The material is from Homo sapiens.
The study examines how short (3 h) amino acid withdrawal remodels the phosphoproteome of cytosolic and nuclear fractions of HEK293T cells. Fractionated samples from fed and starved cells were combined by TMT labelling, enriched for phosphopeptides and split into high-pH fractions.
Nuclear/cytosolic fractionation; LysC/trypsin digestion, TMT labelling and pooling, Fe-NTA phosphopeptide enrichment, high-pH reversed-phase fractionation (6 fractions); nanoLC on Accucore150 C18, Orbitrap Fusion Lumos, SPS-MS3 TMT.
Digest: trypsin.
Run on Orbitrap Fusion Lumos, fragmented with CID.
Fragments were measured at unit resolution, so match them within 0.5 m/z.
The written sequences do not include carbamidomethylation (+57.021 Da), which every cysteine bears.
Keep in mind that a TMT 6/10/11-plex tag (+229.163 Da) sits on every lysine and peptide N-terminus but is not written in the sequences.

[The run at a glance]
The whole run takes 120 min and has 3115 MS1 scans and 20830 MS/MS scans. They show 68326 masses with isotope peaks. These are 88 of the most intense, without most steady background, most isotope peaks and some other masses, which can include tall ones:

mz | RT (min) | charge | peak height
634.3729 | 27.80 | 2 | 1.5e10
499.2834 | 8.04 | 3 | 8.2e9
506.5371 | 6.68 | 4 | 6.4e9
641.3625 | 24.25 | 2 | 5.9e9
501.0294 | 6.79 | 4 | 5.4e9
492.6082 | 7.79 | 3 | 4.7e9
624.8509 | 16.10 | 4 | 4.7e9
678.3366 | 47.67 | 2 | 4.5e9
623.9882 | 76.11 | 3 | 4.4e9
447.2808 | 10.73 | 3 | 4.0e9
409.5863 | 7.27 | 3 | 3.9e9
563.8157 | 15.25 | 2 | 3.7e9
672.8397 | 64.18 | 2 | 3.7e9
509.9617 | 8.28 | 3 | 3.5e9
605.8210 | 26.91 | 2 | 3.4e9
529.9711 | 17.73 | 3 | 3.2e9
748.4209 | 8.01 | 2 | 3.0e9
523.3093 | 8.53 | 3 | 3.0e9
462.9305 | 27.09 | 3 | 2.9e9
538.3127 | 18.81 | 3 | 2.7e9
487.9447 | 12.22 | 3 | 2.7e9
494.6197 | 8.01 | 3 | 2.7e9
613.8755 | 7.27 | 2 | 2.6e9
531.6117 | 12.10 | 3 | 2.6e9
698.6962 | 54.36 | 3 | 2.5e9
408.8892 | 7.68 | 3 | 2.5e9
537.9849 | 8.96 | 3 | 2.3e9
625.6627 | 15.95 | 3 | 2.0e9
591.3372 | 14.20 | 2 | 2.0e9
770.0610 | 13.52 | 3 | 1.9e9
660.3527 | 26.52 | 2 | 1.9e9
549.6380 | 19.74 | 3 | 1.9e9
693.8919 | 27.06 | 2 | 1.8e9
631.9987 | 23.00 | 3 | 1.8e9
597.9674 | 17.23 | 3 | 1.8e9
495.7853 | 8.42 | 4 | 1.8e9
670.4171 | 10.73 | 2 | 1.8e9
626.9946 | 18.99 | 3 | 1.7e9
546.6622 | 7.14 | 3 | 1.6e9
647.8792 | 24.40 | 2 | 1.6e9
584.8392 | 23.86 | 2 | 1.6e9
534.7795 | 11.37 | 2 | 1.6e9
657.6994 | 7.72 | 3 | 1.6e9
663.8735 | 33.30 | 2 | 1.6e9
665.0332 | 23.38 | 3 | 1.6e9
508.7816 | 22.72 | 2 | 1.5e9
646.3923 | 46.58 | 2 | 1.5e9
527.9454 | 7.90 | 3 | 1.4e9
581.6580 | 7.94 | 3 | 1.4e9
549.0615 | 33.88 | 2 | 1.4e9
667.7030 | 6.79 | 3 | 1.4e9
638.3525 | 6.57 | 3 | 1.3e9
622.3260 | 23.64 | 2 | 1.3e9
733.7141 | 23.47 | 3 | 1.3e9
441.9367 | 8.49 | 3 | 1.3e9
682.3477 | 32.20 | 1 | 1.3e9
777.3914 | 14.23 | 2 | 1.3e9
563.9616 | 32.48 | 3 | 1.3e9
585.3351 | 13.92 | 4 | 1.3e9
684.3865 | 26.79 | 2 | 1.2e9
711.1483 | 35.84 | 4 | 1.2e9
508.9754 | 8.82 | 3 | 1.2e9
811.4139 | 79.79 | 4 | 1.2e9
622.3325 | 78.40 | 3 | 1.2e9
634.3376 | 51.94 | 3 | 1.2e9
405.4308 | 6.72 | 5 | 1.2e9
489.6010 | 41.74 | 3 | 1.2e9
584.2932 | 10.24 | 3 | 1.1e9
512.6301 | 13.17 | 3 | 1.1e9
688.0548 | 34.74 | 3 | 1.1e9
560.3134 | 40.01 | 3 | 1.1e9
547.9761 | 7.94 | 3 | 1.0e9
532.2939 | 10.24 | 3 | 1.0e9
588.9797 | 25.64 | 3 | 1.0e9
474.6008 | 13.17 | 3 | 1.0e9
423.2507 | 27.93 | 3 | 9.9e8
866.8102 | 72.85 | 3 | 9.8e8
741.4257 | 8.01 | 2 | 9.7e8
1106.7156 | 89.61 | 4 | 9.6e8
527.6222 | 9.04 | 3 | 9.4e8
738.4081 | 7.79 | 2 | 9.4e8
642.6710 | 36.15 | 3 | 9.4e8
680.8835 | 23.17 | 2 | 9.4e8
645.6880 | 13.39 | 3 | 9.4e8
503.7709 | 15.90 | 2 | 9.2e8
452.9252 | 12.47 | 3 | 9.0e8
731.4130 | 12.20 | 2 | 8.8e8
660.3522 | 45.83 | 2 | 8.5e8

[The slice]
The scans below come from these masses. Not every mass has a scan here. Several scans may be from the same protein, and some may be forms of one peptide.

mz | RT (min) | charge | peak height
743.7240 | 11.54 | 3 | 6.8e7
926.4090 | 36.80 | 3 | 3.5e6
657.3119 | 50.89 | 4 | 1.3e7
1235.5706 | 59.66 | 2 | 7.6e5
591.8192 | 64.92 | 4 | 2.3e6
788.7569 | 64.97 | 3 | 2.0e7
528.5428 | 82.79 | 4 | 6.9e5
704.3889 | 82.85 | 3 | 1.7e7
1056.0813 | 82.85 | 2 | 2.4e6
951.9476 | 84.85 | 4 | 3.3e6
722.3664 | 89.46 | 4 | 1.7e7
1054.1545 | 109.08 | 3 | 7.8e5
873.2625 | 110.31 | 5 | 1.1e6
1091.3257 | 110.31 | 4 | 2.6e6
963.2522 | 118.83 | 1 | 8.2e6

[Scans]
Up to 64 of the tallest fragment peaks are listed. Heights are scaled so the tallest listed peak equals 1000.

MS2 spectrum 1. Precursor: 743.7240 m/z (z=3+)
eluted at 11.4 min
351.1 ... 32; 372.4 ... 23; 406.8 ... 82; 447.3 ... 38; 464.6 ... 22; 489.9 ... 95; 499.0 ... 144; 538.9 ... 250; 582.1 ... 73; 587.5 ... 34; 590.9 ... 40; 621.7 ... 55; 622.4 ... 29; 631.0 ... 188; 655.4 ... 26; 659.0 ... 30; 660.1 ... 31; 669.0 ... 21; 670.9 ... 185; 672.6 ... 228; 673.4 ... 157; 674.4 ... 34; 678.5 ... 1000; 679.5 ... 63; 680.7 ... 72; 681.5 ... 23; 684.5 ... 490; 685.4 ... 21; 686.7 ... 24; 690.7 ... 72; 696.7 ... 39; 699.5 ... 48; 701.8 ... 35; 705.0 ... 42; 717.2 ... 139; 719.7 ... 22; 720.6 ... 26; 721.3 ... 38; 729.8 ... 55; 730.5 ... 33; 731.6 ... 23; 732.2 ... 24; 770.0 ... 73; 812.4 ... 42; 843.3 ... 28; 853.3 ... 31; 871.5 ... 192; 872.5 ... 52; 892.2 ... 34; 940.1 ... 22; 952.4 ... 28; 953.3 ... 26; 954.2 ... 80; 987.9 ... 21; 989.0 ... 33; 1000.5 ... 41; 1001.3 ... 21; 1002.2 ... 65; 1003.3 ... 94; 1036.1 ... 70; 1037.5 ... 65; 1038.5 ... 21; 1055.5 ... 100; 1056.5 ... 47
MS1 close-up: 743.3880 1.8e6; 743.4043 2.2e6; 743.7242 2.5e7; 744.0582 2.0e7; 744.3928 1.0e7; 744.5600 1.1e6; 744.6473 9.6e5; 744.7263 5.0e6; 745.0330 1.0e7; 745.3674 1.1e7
Peptide: KRS[+79.9663]PS[+79.9663]PSPTPEAK
ID confidence: about even, 55%
Other possibilities: KRS[+79.9663]PSPS[+79.9663]PTPEAK (less likely, 35%); KRSPS[+79.9663]PS[+79.9663]PTPEAK (less likely, 10%)
Positional isomers that this scan does not fully resolve.
Source protein: SWI/SNF complex subunit SMARCC2 (SMARCC2, Q8TAQ2)
Fragment matches under the best match: 406.8 -> b(3)-H3PO4 2+, 447.3 -> y(2), 538.9 -> b(5)-H3PO4 2+, 631.0 -> b(7)-H3PO4 2+, 655.4 -> y(4)-H2O, 670.9 -> b(7)-H2O 2+, 729.8 -> b(9)-H3PO4 2+, 812.4 -> b(3)-H3PO4, 871.5 -> y(6), 872.5 -> y(6) isotope, 1055.5 -> y(8), 1056.5 -> y(8) isotope

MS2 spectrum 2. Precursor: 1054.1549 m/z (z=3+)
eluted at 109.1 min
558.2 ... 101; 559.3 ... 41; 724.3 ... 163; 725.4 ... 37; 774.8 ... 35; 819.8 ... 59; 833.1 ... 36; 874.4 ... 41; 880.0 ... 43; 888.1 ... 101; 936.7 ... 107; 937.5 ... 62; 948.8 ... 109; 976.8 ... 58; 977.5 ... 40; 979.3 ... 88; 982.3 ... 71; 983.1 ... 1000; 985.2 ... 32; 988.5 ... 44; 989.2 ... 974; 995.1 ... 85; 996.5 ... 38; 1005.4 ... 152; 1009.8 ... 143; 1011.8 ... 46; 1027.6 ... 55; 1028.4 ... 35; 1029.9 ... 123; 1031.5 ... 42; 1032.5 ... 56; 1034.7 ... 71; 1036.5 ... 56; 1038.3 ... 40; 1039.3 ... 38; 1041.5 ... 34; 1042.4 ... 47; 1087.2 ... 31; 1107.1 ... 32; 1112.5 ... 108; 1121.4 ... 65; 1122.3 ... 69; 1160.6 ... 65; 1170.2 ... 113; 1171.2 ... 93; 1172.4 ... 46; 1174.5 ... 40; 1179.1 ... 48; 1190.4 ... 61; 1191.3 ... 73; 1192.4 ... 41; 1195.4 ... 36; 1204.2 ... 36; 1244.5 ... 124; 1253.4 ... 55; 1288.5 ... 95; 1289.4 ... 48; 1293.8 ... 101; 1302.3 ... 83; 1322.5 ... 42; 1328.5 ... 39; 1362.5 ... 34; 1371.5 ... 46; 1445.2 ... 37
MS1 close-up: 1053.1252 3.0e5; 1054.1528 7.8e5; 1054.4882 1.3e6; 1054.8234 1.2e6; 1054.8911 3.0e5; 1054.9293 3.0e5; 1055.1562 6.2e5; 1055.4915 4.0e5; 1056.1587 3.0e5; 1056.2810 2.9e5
Peptide: TLNPS[+79.9663]PAGWFVQQHPELELMSS[+79.9663]FR
ID confidence: about even, 45%
Other possibilities: TLNPS[+79.9663]PAGWFVQQHPELELMS[+79.9663]SFR (about even, 45%)
Positional isomers that this scan does not fully resolve.
Source protein: Serine/threonine-protein kinase 11-interacting protein (STK11IP, Q8N1F8)
Fragment matches under the best match: 558.2 -> b(3), 559.3 -> b(3) isotope, 724.3 -> b(5)-H3PO4 or y(17) 3+, 888.1 -> b(14)-H3PO4 2+, 936.7 -> b(15)-H3PO4 2+ or b(14) 2+, 1112.5 -> y(18)-H2O 2+, 1122.3 -> b(18)-H3PO4 2+, 1170.2 -> y(19) 2+, 1190.4 -> y(10)-H3PO4, 1191.3 -> y(9), 1192.4 -> y(9) isotope, 1244.5 -> y(20)-H2O 2+ or b(20)-H3PO4 2+, 1288.5 -> y(10), 1289.4 -> y(10) isotope, 1302.3 -> y(21) 2+, 1362.5 -> b(10)-H2O

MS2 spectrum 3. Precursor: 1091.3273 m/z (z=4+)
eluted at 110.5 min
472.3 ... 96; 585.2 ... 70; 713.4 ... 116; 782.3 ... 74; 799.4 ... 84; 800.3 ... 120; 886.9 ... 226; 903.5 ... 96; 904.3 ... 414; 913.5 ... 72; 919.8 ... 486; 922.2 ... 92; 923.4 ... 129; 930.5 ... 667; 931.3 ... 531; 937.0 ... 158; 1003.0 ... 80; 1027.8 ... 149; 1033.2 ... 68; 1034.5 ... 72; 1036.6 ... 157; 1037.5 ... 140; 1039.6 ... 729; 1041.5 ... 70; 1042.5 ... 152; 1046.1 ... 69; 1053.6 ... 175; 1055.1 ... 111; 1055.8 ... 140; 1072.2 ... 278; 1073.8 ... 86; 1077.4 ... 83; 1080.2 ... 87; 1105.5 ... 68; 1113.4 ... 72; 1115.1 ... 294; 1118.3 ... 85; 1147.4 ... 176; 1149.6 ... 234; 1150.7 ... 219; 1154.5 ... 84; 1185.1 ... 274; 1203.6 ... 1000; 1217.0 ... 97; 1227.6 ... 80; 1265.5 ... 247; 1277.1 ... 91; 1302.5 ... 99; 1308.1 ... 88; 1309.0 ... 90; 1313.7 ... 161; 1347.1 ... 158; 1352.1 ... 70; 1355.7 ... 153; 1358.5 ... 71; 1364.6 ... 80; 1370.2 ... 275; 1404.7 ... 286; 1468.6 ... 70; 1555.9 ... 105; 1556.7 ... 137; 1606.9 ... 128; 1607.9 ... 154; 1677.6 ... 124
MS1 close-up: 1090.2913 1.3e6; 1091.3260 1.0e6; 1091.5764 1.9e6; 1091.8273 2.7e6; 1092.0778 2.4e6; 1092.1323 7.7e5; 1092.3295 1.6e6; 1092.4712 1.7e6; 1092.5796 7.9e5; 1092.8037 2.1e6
Peptide: LELQSLEAAEIEPEAQAQRS[+79.9663]PRPTGSDLLPGAPILSLR
ID confidence: highly likely, 95%
Source protein: Serine/threonine-protein kinase 11-interacting protein (STK11IP, Q8N1F8)
Fragment matches: 472.3 -> b(2), 585.2 -> b(3), 713.4 -> b(4), 782.3 -> b(5)-H2O, 800.3 -> b(5), 904.3 -> y(25) 3+, 913.5 -> b(6), 919.8 -> b(22) 3+, 923.4 -> y(9), 930.5 -> y(18) 2+, 1036.6 -> y(10), 1039.6 -> b(27)-H3PO4 3+, 1042.5 -> b(7), 1149.6 -> y(11), 1203.6 -> b(20)-H3PO4 2+, 1313.7 -> b(10), 1355.7 -> y(25) 2+, 1555.9 -> b(12), 1606.9 -> y(16)

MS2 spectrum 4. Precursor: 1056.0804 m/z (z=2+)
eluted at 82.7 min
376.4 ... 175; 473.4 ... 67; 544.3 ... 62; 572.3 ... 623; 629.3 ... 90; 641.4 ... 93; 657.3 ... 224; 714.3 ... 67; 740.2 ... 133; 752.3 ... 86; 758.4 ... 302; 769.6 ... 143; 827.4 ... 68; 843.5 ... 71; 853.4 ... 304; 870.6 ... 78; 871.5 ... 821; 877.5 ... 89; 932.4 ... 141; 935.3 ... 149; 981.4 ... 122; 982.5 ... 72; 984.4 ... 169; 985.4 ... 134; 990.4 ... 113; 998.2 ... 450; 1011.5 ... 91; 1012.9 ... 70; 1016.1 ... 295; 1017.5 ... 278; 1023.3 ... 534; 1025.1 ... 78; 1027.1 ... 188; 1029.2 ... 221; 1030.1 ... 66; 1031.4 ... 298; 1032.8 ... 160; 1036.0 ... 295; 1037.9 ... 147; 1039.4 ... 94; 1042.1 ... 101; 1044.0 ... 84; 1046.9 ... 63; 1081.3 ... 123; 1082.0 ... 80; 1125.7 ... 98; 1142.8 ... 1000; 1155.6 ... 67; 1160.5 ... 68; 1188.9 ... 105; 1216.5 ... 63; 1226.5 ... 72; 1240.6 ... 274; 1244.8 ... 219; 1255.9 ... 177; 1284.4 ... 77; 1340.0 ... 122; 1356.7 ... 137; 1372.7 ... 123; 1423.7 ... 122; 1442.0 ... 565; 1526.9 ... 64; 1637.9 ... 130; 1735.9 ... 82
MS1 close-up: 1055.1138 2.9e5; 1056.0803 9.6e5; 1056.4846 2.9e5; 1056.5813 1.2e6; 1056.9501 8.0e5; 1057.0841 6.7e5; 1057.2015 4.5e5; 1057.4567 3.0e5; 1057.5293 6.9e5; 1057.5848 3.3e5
Peptide: EQGLTLPLYQS[+79.9663]PVK
ID confidence: almost certain, 99%
Source protein: Breast cancer type 2 susceptibility protein (BRCA2, P51587)
Fragment matches: 376.4 -> y(1), 544.3 -> b(3), 572.3 -> y(3), 629.3 -> a(4), 641.4 -> y(4)-H3PO4, 657.3 -> b(4), 740.2 -> b(5)-H2O, 758.4 -> b(5), 769.6 -> y(5)-H3PO4, 843.5 -> a(6), 853.4 -> b(6)-H2O, 871.5 -> b(6), 932.4 -> y(6)-H3PO4, 1142.8 -> y(8)-H3PO4, 1240.6 -> y(8), 1244.8 -> b(9), 1255.9 -> y(9)-H3PO4, 1356.7 -> y(10)-H3PO4, 1372.7 -> b(10), 1526.9 -> y(12)-H3PO4, 1637.9 -> b(13)-H3PO4, 1735.9 -> b(13)

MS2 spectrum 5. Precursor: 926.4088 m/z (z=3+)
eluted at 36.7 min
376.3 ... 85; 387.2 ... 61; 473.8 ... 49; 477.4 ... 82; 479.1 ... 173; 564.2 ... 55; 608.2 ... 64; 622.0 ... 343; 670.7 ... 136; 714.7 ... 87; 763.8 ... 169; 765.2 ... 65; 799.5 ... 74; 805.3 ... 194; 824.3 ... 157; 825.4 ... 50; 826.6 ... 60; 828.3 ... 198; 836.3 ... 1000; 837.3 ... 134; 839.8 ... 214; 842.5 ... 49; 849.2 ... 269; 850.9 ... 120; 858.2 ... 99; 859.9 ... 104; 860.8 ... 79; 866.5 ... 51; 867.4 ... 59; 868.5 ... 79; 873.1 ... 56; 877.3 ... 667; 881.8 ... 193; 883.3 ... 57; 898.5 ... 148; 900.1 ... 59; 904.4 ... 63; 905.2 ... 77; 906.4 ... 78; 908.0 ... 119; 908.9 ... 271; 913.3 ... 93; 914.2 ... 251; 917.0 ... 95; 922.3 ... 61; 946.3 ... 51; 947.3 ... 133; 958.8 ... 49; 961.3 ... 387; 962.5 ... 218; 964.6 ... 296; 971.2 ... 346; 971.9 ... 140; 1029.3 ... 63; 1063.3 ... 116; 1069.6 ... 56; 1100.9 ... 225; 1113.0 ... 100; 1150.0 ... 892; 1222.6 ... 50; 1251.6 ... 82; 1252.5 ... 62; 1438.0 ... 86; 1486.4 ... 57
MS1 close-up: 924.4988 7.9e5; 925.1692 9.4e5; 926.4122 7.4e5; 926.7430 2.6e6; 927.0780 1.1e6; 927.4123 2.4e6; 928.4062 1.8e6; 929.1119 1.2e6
Peptide: YGGDSDHPS[+79.9663]DGETSVQPMMTK
ID confidence: almost certain, 98%
Source protein: Microprocessor complex subunit DGCR8 (DGCR8, Q8WYQ5)
Fragment matches: 376.3 -> y(1), 477.4 -> y(2), 479.1 -> a(3), 564.2 -> b(9)-H3PO4 2+, 608.2 -> y(3), 622.0 -> b(10)-H3PO4 2+, 670.7 -> b(10) 2+, 714.7 -> b(12)-H3PO4 2+, 763.8 -> b(12) 2+, 765.2 -> b(13)-H3PO4 2+, 805.3 -> b(13)-H2O 2+, 824.3 -> b(6), 825.4 -> b(6) isotope, 836.3 -> y(5), 837.3 -> y(5) isotope, 849.2 -> b(14)-H2O 2+ or b(14)-NH3 2+, 858.2 -> b(15)-H3PO4 2+ or b(14) 2+, 859.9 -> y(14)-H3PO4 2+, 898.5 -> b(15)-H2O 2+, 908.9 -> y(14) 2+, 922.3 -> b(16)-H3PO4 2+, 947.3 -> y(6)-NH3, 961.3 -> b(7), 962.5 -> b(7) isotope, 964.6 -> y(6), 971.2 -> b(16) 2+, 1029.3 -> y(17)-H3PO4 2+, 1251.6 -> y(9), 1252.5 -> y(9) isotope

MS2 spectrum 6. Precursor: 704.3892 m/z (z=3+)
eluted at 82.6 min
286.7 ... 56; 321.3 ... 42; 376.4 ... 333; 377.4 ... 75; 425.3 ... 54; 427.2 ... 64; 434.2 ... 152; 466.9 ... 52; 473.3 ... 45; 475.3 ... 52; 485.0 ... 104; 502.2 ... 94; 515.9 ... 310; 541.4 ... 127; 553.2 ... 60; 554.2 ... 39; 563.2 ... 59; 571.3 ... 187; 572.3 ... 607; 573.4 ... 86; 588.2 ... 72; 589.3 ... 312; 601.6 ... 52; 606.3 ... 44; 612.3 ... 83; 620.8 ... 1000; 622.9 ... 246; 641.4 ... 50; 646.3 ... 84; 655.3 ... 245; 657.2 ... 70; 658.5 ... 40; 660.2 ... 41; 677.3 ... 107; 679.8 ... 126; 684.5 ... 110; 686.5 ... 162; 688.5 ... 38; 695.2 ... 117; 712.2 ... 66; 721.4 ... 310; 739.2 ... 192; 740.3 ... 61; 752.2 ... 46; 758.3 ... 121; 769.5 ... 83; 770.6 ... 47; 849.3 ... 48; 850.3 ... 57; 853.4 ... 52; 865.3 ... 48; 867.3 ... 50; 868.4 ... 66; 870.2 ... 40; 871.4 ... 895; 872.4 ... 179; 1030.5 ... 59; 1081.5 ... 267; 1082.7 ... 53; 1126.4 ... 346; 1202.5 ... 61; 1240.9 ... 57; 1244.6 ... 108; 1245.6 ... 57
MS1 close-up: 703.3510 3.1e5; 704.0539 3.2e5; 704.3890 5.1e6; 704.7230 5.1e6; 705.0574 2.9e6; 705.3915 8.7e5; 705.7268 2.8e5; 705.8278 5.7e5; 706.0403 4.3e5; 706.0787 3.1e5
The same neutral mass as scan 4, at another charge and at about the same time. Recurring here: scan 4's b(4), b(5), b(6), b(9), y(1) and y(3).
Peptide: EQGLTLPLYQS[+79.9663]PVK
ID confidence: almost certain, 99%
Source protein: Breast cancer type 2 susceptibility protein (BRCA2, P51587)
Fragment matches: 286.7 -> y(3) 2+, 321.3 -> y(4)-H3PO4 2+, 376.4 -> y(1), 377.4 -> y(1) isotope, 434.2 -> y(5) 2+, 466.9 -> y(6)-H3PO4 2+, 475.3 -> y(2), 485.0 -> b(7) 2+, 515.9 -> y(6) 2+, 541.4 -> b(8) 2+, 563.2 -> y(7)-H2O 2+, 572.3 -> y(3), 573.4 -> y(3) isotope, 620.8 -> y(8) 2+, 622.9 -> b(9) 2+, 641.4 -> y(4)-H3PO4, 657.2 -> b(4), 677.3 -> y(9) 2+, 721.4 -> b(11)-H3PO4 2+, 739.2 -> y(4), 758.3 -> b(5), 769.5 -> y(5)-H3PO4, 770.6 -> y(5)-H3PO4 isotope, 849.3 -> y(5)-H2O, 853.4 -> b(6)-H2O, 867.3 -> y(5), 871.4 -> b(6), 872.4 -> b(6) isotope, 1030.5 -> y(6), 1081.5 -> b(8), 1082.7 -> b(8) isotope, 1126.4 -> y(7)-NH3, 1244.6 -> b(9), 1245.6 -> b(9) isotope

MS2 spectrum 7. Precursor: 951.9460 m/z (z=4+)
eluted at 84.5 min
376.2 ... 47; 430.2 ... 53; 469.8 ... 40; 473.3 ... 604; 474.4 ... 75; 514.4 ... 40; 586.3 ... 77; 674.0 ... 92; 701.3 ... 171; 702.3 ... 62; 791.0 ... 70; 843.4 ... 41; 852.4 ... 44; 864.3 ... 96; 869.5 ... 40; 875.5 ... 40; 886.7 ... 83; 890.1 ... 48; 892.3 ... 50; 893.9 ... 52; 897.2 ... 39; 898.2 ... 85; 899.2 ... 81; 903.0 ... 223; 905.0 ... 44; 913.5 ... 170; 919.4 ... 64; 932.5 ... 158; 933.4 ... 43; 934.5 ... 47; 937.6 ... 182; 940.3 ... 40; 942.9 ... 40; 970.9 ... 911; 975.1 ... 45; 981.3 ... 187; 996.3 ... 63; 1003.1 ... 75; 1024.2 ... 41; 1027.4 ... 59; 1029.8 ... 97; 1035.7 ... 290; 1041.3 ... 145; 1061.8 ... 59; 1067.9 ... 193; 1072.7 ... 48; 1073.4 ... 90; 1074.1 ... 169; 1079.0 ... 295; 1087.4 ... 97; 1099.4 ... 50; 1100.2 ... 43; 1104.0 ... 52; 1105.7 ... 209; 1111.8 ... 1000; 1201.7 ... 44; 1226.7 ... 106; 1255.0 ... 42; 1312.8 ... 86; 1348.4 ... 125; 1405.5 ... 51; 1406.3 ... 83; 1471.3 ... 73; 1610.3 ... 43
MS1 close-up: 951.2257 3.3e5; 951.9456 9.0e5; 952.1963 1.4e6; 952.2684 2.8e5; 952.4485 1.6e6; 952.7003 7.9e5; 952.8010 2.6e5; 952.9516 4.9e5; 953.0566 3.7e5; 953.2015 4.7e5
Peptide: LSPPSSSAASSYSFSDLNS[+79.9663]TRGDADMYDLPK
ID confidence: about even, 50%
Other possibilities: LSPPSSSAASSYSFSDLNST[+79.9663]RGDADMYDLPK (less likely, 20%); LSPPSSSAASSYSFS[+79.9663]DLNSTRGDADMYDLPK (less likely, 5%); LSPPSSSAASSYS[+79.9663]FSDLNSTRGDADMYDLPK (less likely, 5%)
Positional isomers that this scan does not fully resolve.
Source protein: Emerin (EMD, P50402), if the peptide is right
Fragment matches under the best match: 376.2 -> y(1), 430.2 -> b(2), 473.3 -> y(2), 474.4 -> y(2) isotope, 586.3 -> y(3), 701.3 -> y(4), 702.3 -> y(4) isotope, 843.4 -> b(15) 2+, 864.3 -> y(5), 970.9 -> y(25)-H3PO4 3+, 1027.4 -> b(9), 1099.4 -> b(20)-H3PO4 2+, 1104.0 -> y(17) 2+, 1201.7 -> b(11), 1226.7 -> b(21) 2+, 1255.0 -> b(22) 2+, 1312.8 -> b(23) 2+, 1348.4 -> b(24) 2+, 1405.5 -> b(25) 2+, 1471.3 -> b(26) 2+, 1610.3 -> b(28) 2+

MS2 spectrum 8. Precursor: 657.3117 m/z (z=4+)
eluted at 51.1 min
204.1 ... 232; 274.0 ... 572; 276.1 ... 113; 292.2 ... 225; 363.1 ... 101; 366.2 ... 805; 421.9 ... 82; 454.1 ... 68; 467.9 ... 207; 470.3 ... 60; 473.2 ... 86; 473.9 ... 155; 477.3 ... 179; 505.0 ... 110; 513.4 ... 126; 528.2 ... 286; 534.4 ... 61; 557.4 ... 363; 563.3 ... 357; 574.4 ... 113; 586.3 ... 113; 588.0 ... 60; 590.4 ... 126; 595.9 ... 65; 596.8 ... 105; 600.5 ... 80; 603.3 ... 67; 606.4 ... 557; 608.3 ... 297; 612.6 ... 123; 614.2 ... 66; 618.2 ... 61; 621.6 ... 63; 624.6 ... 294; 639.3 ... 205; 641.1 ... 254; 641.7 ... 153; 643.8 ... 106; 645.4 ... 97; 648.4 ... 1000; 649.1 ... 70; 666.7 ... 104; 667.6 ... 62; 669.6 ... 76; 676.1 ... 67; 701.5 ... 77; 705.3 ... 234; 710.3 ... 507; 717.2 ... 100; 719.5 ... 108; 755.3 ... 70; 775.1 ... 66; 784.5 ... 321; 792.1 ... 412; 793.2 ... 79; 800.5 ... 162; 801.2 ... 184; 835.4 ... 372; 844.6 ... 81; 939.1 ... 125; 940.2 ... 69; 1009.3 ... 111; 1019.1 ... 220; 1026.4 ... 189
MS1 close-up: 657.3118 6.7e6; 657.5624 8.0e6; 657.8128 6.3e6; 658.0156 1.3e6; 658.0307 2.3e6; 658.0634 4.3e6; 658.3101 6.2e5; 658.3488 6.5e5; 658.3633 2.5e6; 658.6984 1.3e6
Peptide: RLSPPSSSAAS[+79.9663]SYSFSDLNSTR
ID confidence: less likely, 20%
Other possibilities: RLSPPSSS[+79.9663]AASSYSFSDLNSTR (less likely, 20%); RLS[+79.9663]PPSSSAASSYSFSDLNSTR (less likely, 15%); RLSPPS[+79.9663]SSAASSYSFSDLNSTR (less likely, 15%)
Positional isomers that this scan does not fully resolve.
Source protein: Emerin (EMD, P50402), if the peptide is right
Fragment matches under the best match: 276.1 -> y(2), 363.1 -> y(3), 470.3 -> y(8) 2+, 477.3 -> y(4), 586.3 -> b(3), 590.4 -> y(5), 639.3 -> y(11) 2+, 666.7 -> b(11)-H2O 2+, 676.1 -> b(11) 2+, 705.3 -> y(6), 710.3 -> b(12)-H2O 2+, 719.5 -> b(12) 2+, 792.1 -> y(7), 801.2 -> b(13) 2+, 835.4 -> b(14)-H2O 2+, 844.6 -> b(14) 2+, 1009.3 -> y(9)-NH3, 1019.1 -> b(17) 2+, 1026.4 -> y(9)

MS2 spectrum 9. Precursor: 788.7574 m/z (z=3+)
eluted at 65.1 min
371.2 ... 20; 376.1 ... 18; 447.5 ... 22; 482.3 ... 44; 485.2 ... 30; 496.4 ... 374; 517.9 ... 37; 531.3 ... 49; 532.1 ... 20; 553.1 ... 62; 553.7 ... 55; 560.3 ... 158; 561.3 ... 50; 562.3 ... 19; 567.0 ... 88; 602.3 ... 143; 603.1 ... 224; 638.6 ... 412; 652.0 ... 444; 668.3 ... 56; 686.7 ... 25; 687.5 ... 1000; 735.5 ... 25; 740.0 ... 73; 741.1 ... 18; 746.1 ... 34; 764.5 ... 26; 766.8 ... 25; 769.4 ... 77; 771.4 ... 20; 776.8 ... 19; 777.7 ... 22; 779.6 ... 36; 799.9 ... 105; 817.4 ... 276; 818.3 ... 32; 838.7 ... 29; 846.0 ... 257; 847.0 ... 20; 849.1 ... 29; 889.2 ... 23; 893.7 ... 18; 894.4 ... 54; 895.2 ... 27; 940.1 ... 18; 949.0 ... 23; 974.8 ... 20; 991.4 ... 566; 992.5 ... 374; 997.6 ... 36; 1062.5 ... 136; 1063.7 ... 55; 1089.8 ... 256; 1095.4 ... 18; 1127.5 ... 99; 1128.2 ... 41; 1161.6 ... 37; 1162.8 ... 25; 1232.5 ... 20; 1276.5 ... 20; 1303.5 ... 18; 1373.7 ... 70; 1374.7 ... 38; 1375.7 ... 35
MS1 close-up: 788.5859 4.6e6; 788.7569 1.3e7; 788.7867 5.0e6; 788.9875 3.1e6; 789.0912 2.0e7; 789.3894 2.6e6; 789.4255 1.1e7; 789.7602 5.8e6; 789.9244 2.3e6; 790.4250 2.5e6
Peptide: VRPGS[+79.9663]ALAAAVAPPEPAEPVR
ID confidence: almost certain, 99%
Source protein: G protein-regulated inducer of neurite outgrowth 1 (GPRIN1, Q7Z2K8)
Fragment matches: 371.2 -> y(3), 485.2 -> b(2), 496.4 -> y(9) 2+, 517.9 -> b(9)-H3PO4 2+, 531.3 -> b(8) 2+, 553.7 -> b(10)-H3PO4 2+, 567.0 -> b(9) 2+, 602.3 -> b(10) 2+, 603.1 -> b(11)-H3PO4 2+, 638.6 -> b(12)-H3PO4 2+, 652.0 -> b(11) 2+, 668.3 -> y(6), 687.5 -> b(12) 2+, 799.9 -> b(15)-H3PO4 2+, 894.4 -> y(8), 895.2 -> y(8) isotope, 991.4 -> y(9), 992.5 -> y(9) isotope, 1062.5 -> y(10), 1161.6 -> y(11), 1162.8 -> y(11) isotope, 1232.5 -> y(12), 1373.7 -> b(12)

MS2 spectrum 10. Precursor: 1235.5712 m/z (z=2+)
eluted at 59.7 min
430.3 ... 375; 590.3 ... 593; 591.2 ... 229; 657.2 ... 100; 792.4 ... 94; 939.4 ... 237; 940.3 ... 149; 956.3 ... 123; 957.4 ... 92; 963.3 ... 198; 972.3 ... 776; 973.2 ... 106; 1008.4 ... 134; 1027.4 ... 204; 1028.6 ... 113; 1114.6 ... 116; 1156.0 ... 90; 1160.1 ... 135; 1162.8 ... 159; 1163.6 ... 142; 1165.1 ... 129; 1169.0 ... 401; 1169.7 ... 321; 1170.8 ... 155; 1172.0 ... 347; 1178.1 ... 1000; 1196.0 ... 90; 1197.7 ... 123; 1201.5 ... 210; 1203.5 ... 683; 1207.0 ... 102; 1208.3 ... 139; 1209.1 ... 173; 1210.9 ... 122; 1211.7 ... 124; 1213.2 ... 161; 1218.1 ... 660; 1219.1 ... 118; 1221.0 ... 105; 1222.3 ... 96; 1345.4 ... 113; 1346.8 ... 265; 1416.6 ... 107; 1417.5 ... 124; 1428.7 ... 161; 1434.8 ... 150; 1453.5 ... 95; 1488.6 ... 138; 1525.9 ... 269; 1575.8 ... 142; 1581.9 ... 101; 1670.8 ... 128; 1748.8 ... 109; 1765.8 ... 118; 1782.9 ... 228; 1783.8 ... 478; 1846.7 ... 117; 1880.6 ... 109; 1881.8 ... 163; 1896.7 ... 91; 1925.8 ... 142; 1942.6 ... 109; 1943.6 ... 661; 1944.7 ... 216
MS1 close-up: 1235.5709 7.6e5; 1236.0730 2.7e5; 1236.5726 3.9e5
Peptide: LSPPSSSAASSYS[+79.9663]FSDLNSTR
ID confidence: more likely than not, 75%
Other possibilities: LSPPSSSAASS[+79.9663]YSFSDLNSTR (less likely, 10%); LSPPSSSAASSYSFS[+79.9663]DLNSTR (less likely, 5%)
Positional isomers that this scan does not fully resolve.
Source protein: Emerin (EMD, P50402)
Fragment matches under the best match: 430.3 -> b(2), 590.3 -> y(5), 591.2 -> y(5) isotope, 792.4 -> y(7), 939.4 -> y(8), 940.3 -> y(8) isotope, 956.3 -> b(8), 957.4 -> b(8) isotope, 972.3 -> y(18) 2+ or y(19)-H3PO4 2+, 1008.4 -> y(9)-H3PO4, 1027.4 -> b(9), 1114.6 -> b(10), 1201.5 -> b(11), 1345.4 -> y(12)-H3PO4, 1416.6 -> y(13)-H3PO4, 1748.8 -> y(17)-H3PO4, 1765.8 -> b(15), 1782.9 -> b(16)-H3PO4, 1846.7 -> y(17), 1880.6 -> b(16), 1925.8 -> y(18)-H2O, 1943.6 -> y(18), 1944.7 -> y(18) isotope

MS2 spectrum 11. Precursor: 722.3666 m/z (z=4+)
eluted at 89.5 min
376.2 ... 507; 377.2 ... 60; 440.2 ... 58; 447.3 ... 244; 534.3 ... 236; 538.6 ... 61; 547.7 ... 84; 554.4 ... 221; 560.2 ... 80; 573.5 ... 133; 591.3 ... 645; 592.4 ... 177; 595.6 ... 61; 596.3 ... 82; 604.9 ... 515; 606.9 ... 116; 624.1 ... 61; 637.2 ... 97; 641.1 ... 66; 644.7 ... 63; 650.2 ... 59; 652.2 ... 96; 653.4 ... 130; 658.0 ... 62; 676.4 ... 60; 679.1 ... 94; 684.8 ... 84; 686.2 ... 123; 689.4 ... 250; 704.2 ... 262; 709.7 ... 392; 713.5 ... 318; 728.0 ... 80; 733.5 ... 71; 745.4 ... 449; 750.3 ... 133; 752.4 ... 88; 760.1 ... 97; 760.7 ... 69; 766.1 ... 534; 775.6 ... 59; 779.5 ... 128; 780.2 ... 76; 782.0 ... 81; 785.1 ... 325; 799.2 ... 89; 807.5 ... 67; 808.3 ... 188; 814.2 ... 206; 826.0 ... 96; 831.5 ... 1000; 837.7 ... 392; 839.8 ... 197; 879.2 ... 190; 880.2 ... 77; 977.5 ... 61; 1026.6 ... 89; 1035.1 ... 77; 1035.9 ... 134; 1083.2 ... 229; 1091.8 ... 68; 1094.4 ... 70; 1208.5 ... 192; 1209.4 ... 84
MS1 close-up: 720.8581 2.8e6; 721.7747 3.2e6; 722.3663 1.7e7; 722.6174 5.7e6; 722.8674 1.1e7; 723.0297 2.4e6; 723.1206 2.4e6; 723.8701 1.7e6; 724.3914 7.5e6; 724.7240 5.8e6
Peptide: DYEIESQNPLAS[+79.9663]PTNTLLGSAK
ID confidence: more likely than not, 80%
Other possibilities: DYEIESQNPLASPT[+79.9663]NTLLGSAK (less likely, 10%); DYEIESQNPLASPTNT[+79.9663]LLGSAK (less likely, 10%)
Positional isomers that this scan does not fully resolve.
Source protein: FMR1-interacting protein NUFIP2 (NUFIP2, Q7Z417)
Fragment matches under the best match: 376.2 -> y(1), 377.2 -> y(1) isotope, 447.3 -> y(2), 534.3 -> y(3), 591.3 -> y(4), 592.4 -> y(4) isotope, 604.9 -> b(8) 2+, 637.2 -> b(3), 650.2 -> y(11)-H3PO4 2+, 653.4 -> b(9) 2+, 704.2 -> y(5), 709.7 -> b(10) 2+, 745.4 -> b(11) 2+, 750.3 -> b(4), 839.8 -> y(14) 2+, 879.2 -> b(5) or b(14)-H3PO4 2+, 1026.6 -> b(16)-H2O 2+, 1035.9 -> b(16) 2+, 1083.2 -> b(17)-H2O 2+, 1094.4 -> b(7), 1208.5 -> b(8), 1209.4 -> b(8) isotope

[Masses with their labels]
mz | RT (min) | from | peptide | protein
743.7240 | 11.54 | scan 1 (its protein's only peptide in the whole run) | KRS[+79.9663]PS[+79.9663]PSPTPEAK (site uncertain) | SMARCC2 (rests on one peptide)
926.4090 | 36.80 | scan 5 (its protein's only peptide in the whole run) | YGGDSDHPS[+79.9663]DGETSVQPMMTK | DGCR8 (rests on one peptide)
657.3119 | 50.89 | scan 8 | RLSPPSSSAAS[+79.9663]SYSFSDLNSTR (only a guess) | EMD, if the peptide is right
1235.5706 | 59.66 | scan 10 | LSPPSSSAASSYS[+79.9663]FSDLNSTR (site uncertain) | EMD
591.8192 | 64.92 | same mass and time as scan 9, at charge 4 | VRPGS[+79.9663]ALAAAVAPPEPAEPVR | GPRIN1
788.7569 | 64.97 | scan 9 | VRPGS[+79.9663]ALAAAVAPPEPAEPVR | GPRIN1
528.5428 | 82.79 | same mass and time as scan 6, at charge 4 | EQGLTLPLYQS[+79.9663]PVK | BRCA2
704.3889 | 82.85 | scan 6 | EQGLTLPLYQS[+79.9663]PVK | BRCA2
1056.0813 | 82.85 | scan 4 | EQGLTLPLYQS[+79.9663]PVK | BRCA2
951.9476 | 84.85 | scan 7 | LSPPSSSAASSYSFSDLNS[+79.9663]TRGDADMYDLPK (only a guess) | EMD, if the peptide is right
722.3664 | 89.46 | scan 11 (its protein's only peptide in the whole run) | DYEIESQNPLAS[+79.9663]PTNTLLGSAK (site uncertain) | NUFIP2 (rests on one peptide)
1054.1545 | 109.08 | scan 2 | TLNPS[+79.9663]PAGWFVQQHPELELMSS[+79.9663]FR (site uncertain) | STK11IP
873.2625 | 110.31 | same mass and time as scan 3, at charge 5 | LELQSLEAAEIEPEAQAQRS[+79.9663]PRPTGSDLLPGAPILSLR | STK11IP
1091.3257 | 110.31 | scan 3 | LELQSLEAAEIEPEAQAQRS[+79.9663]PRPTGSDLLPGAPILSLR | STK11IP
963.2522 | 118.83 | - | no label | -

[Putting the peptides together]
- Scans 2 and 3: 2 peptides of Serine/threonine-protein kinase 11-interacting protein (STK11IP, Q8N1F8). These scans cover residues 400-423 and 580-617 of its 1088 residues.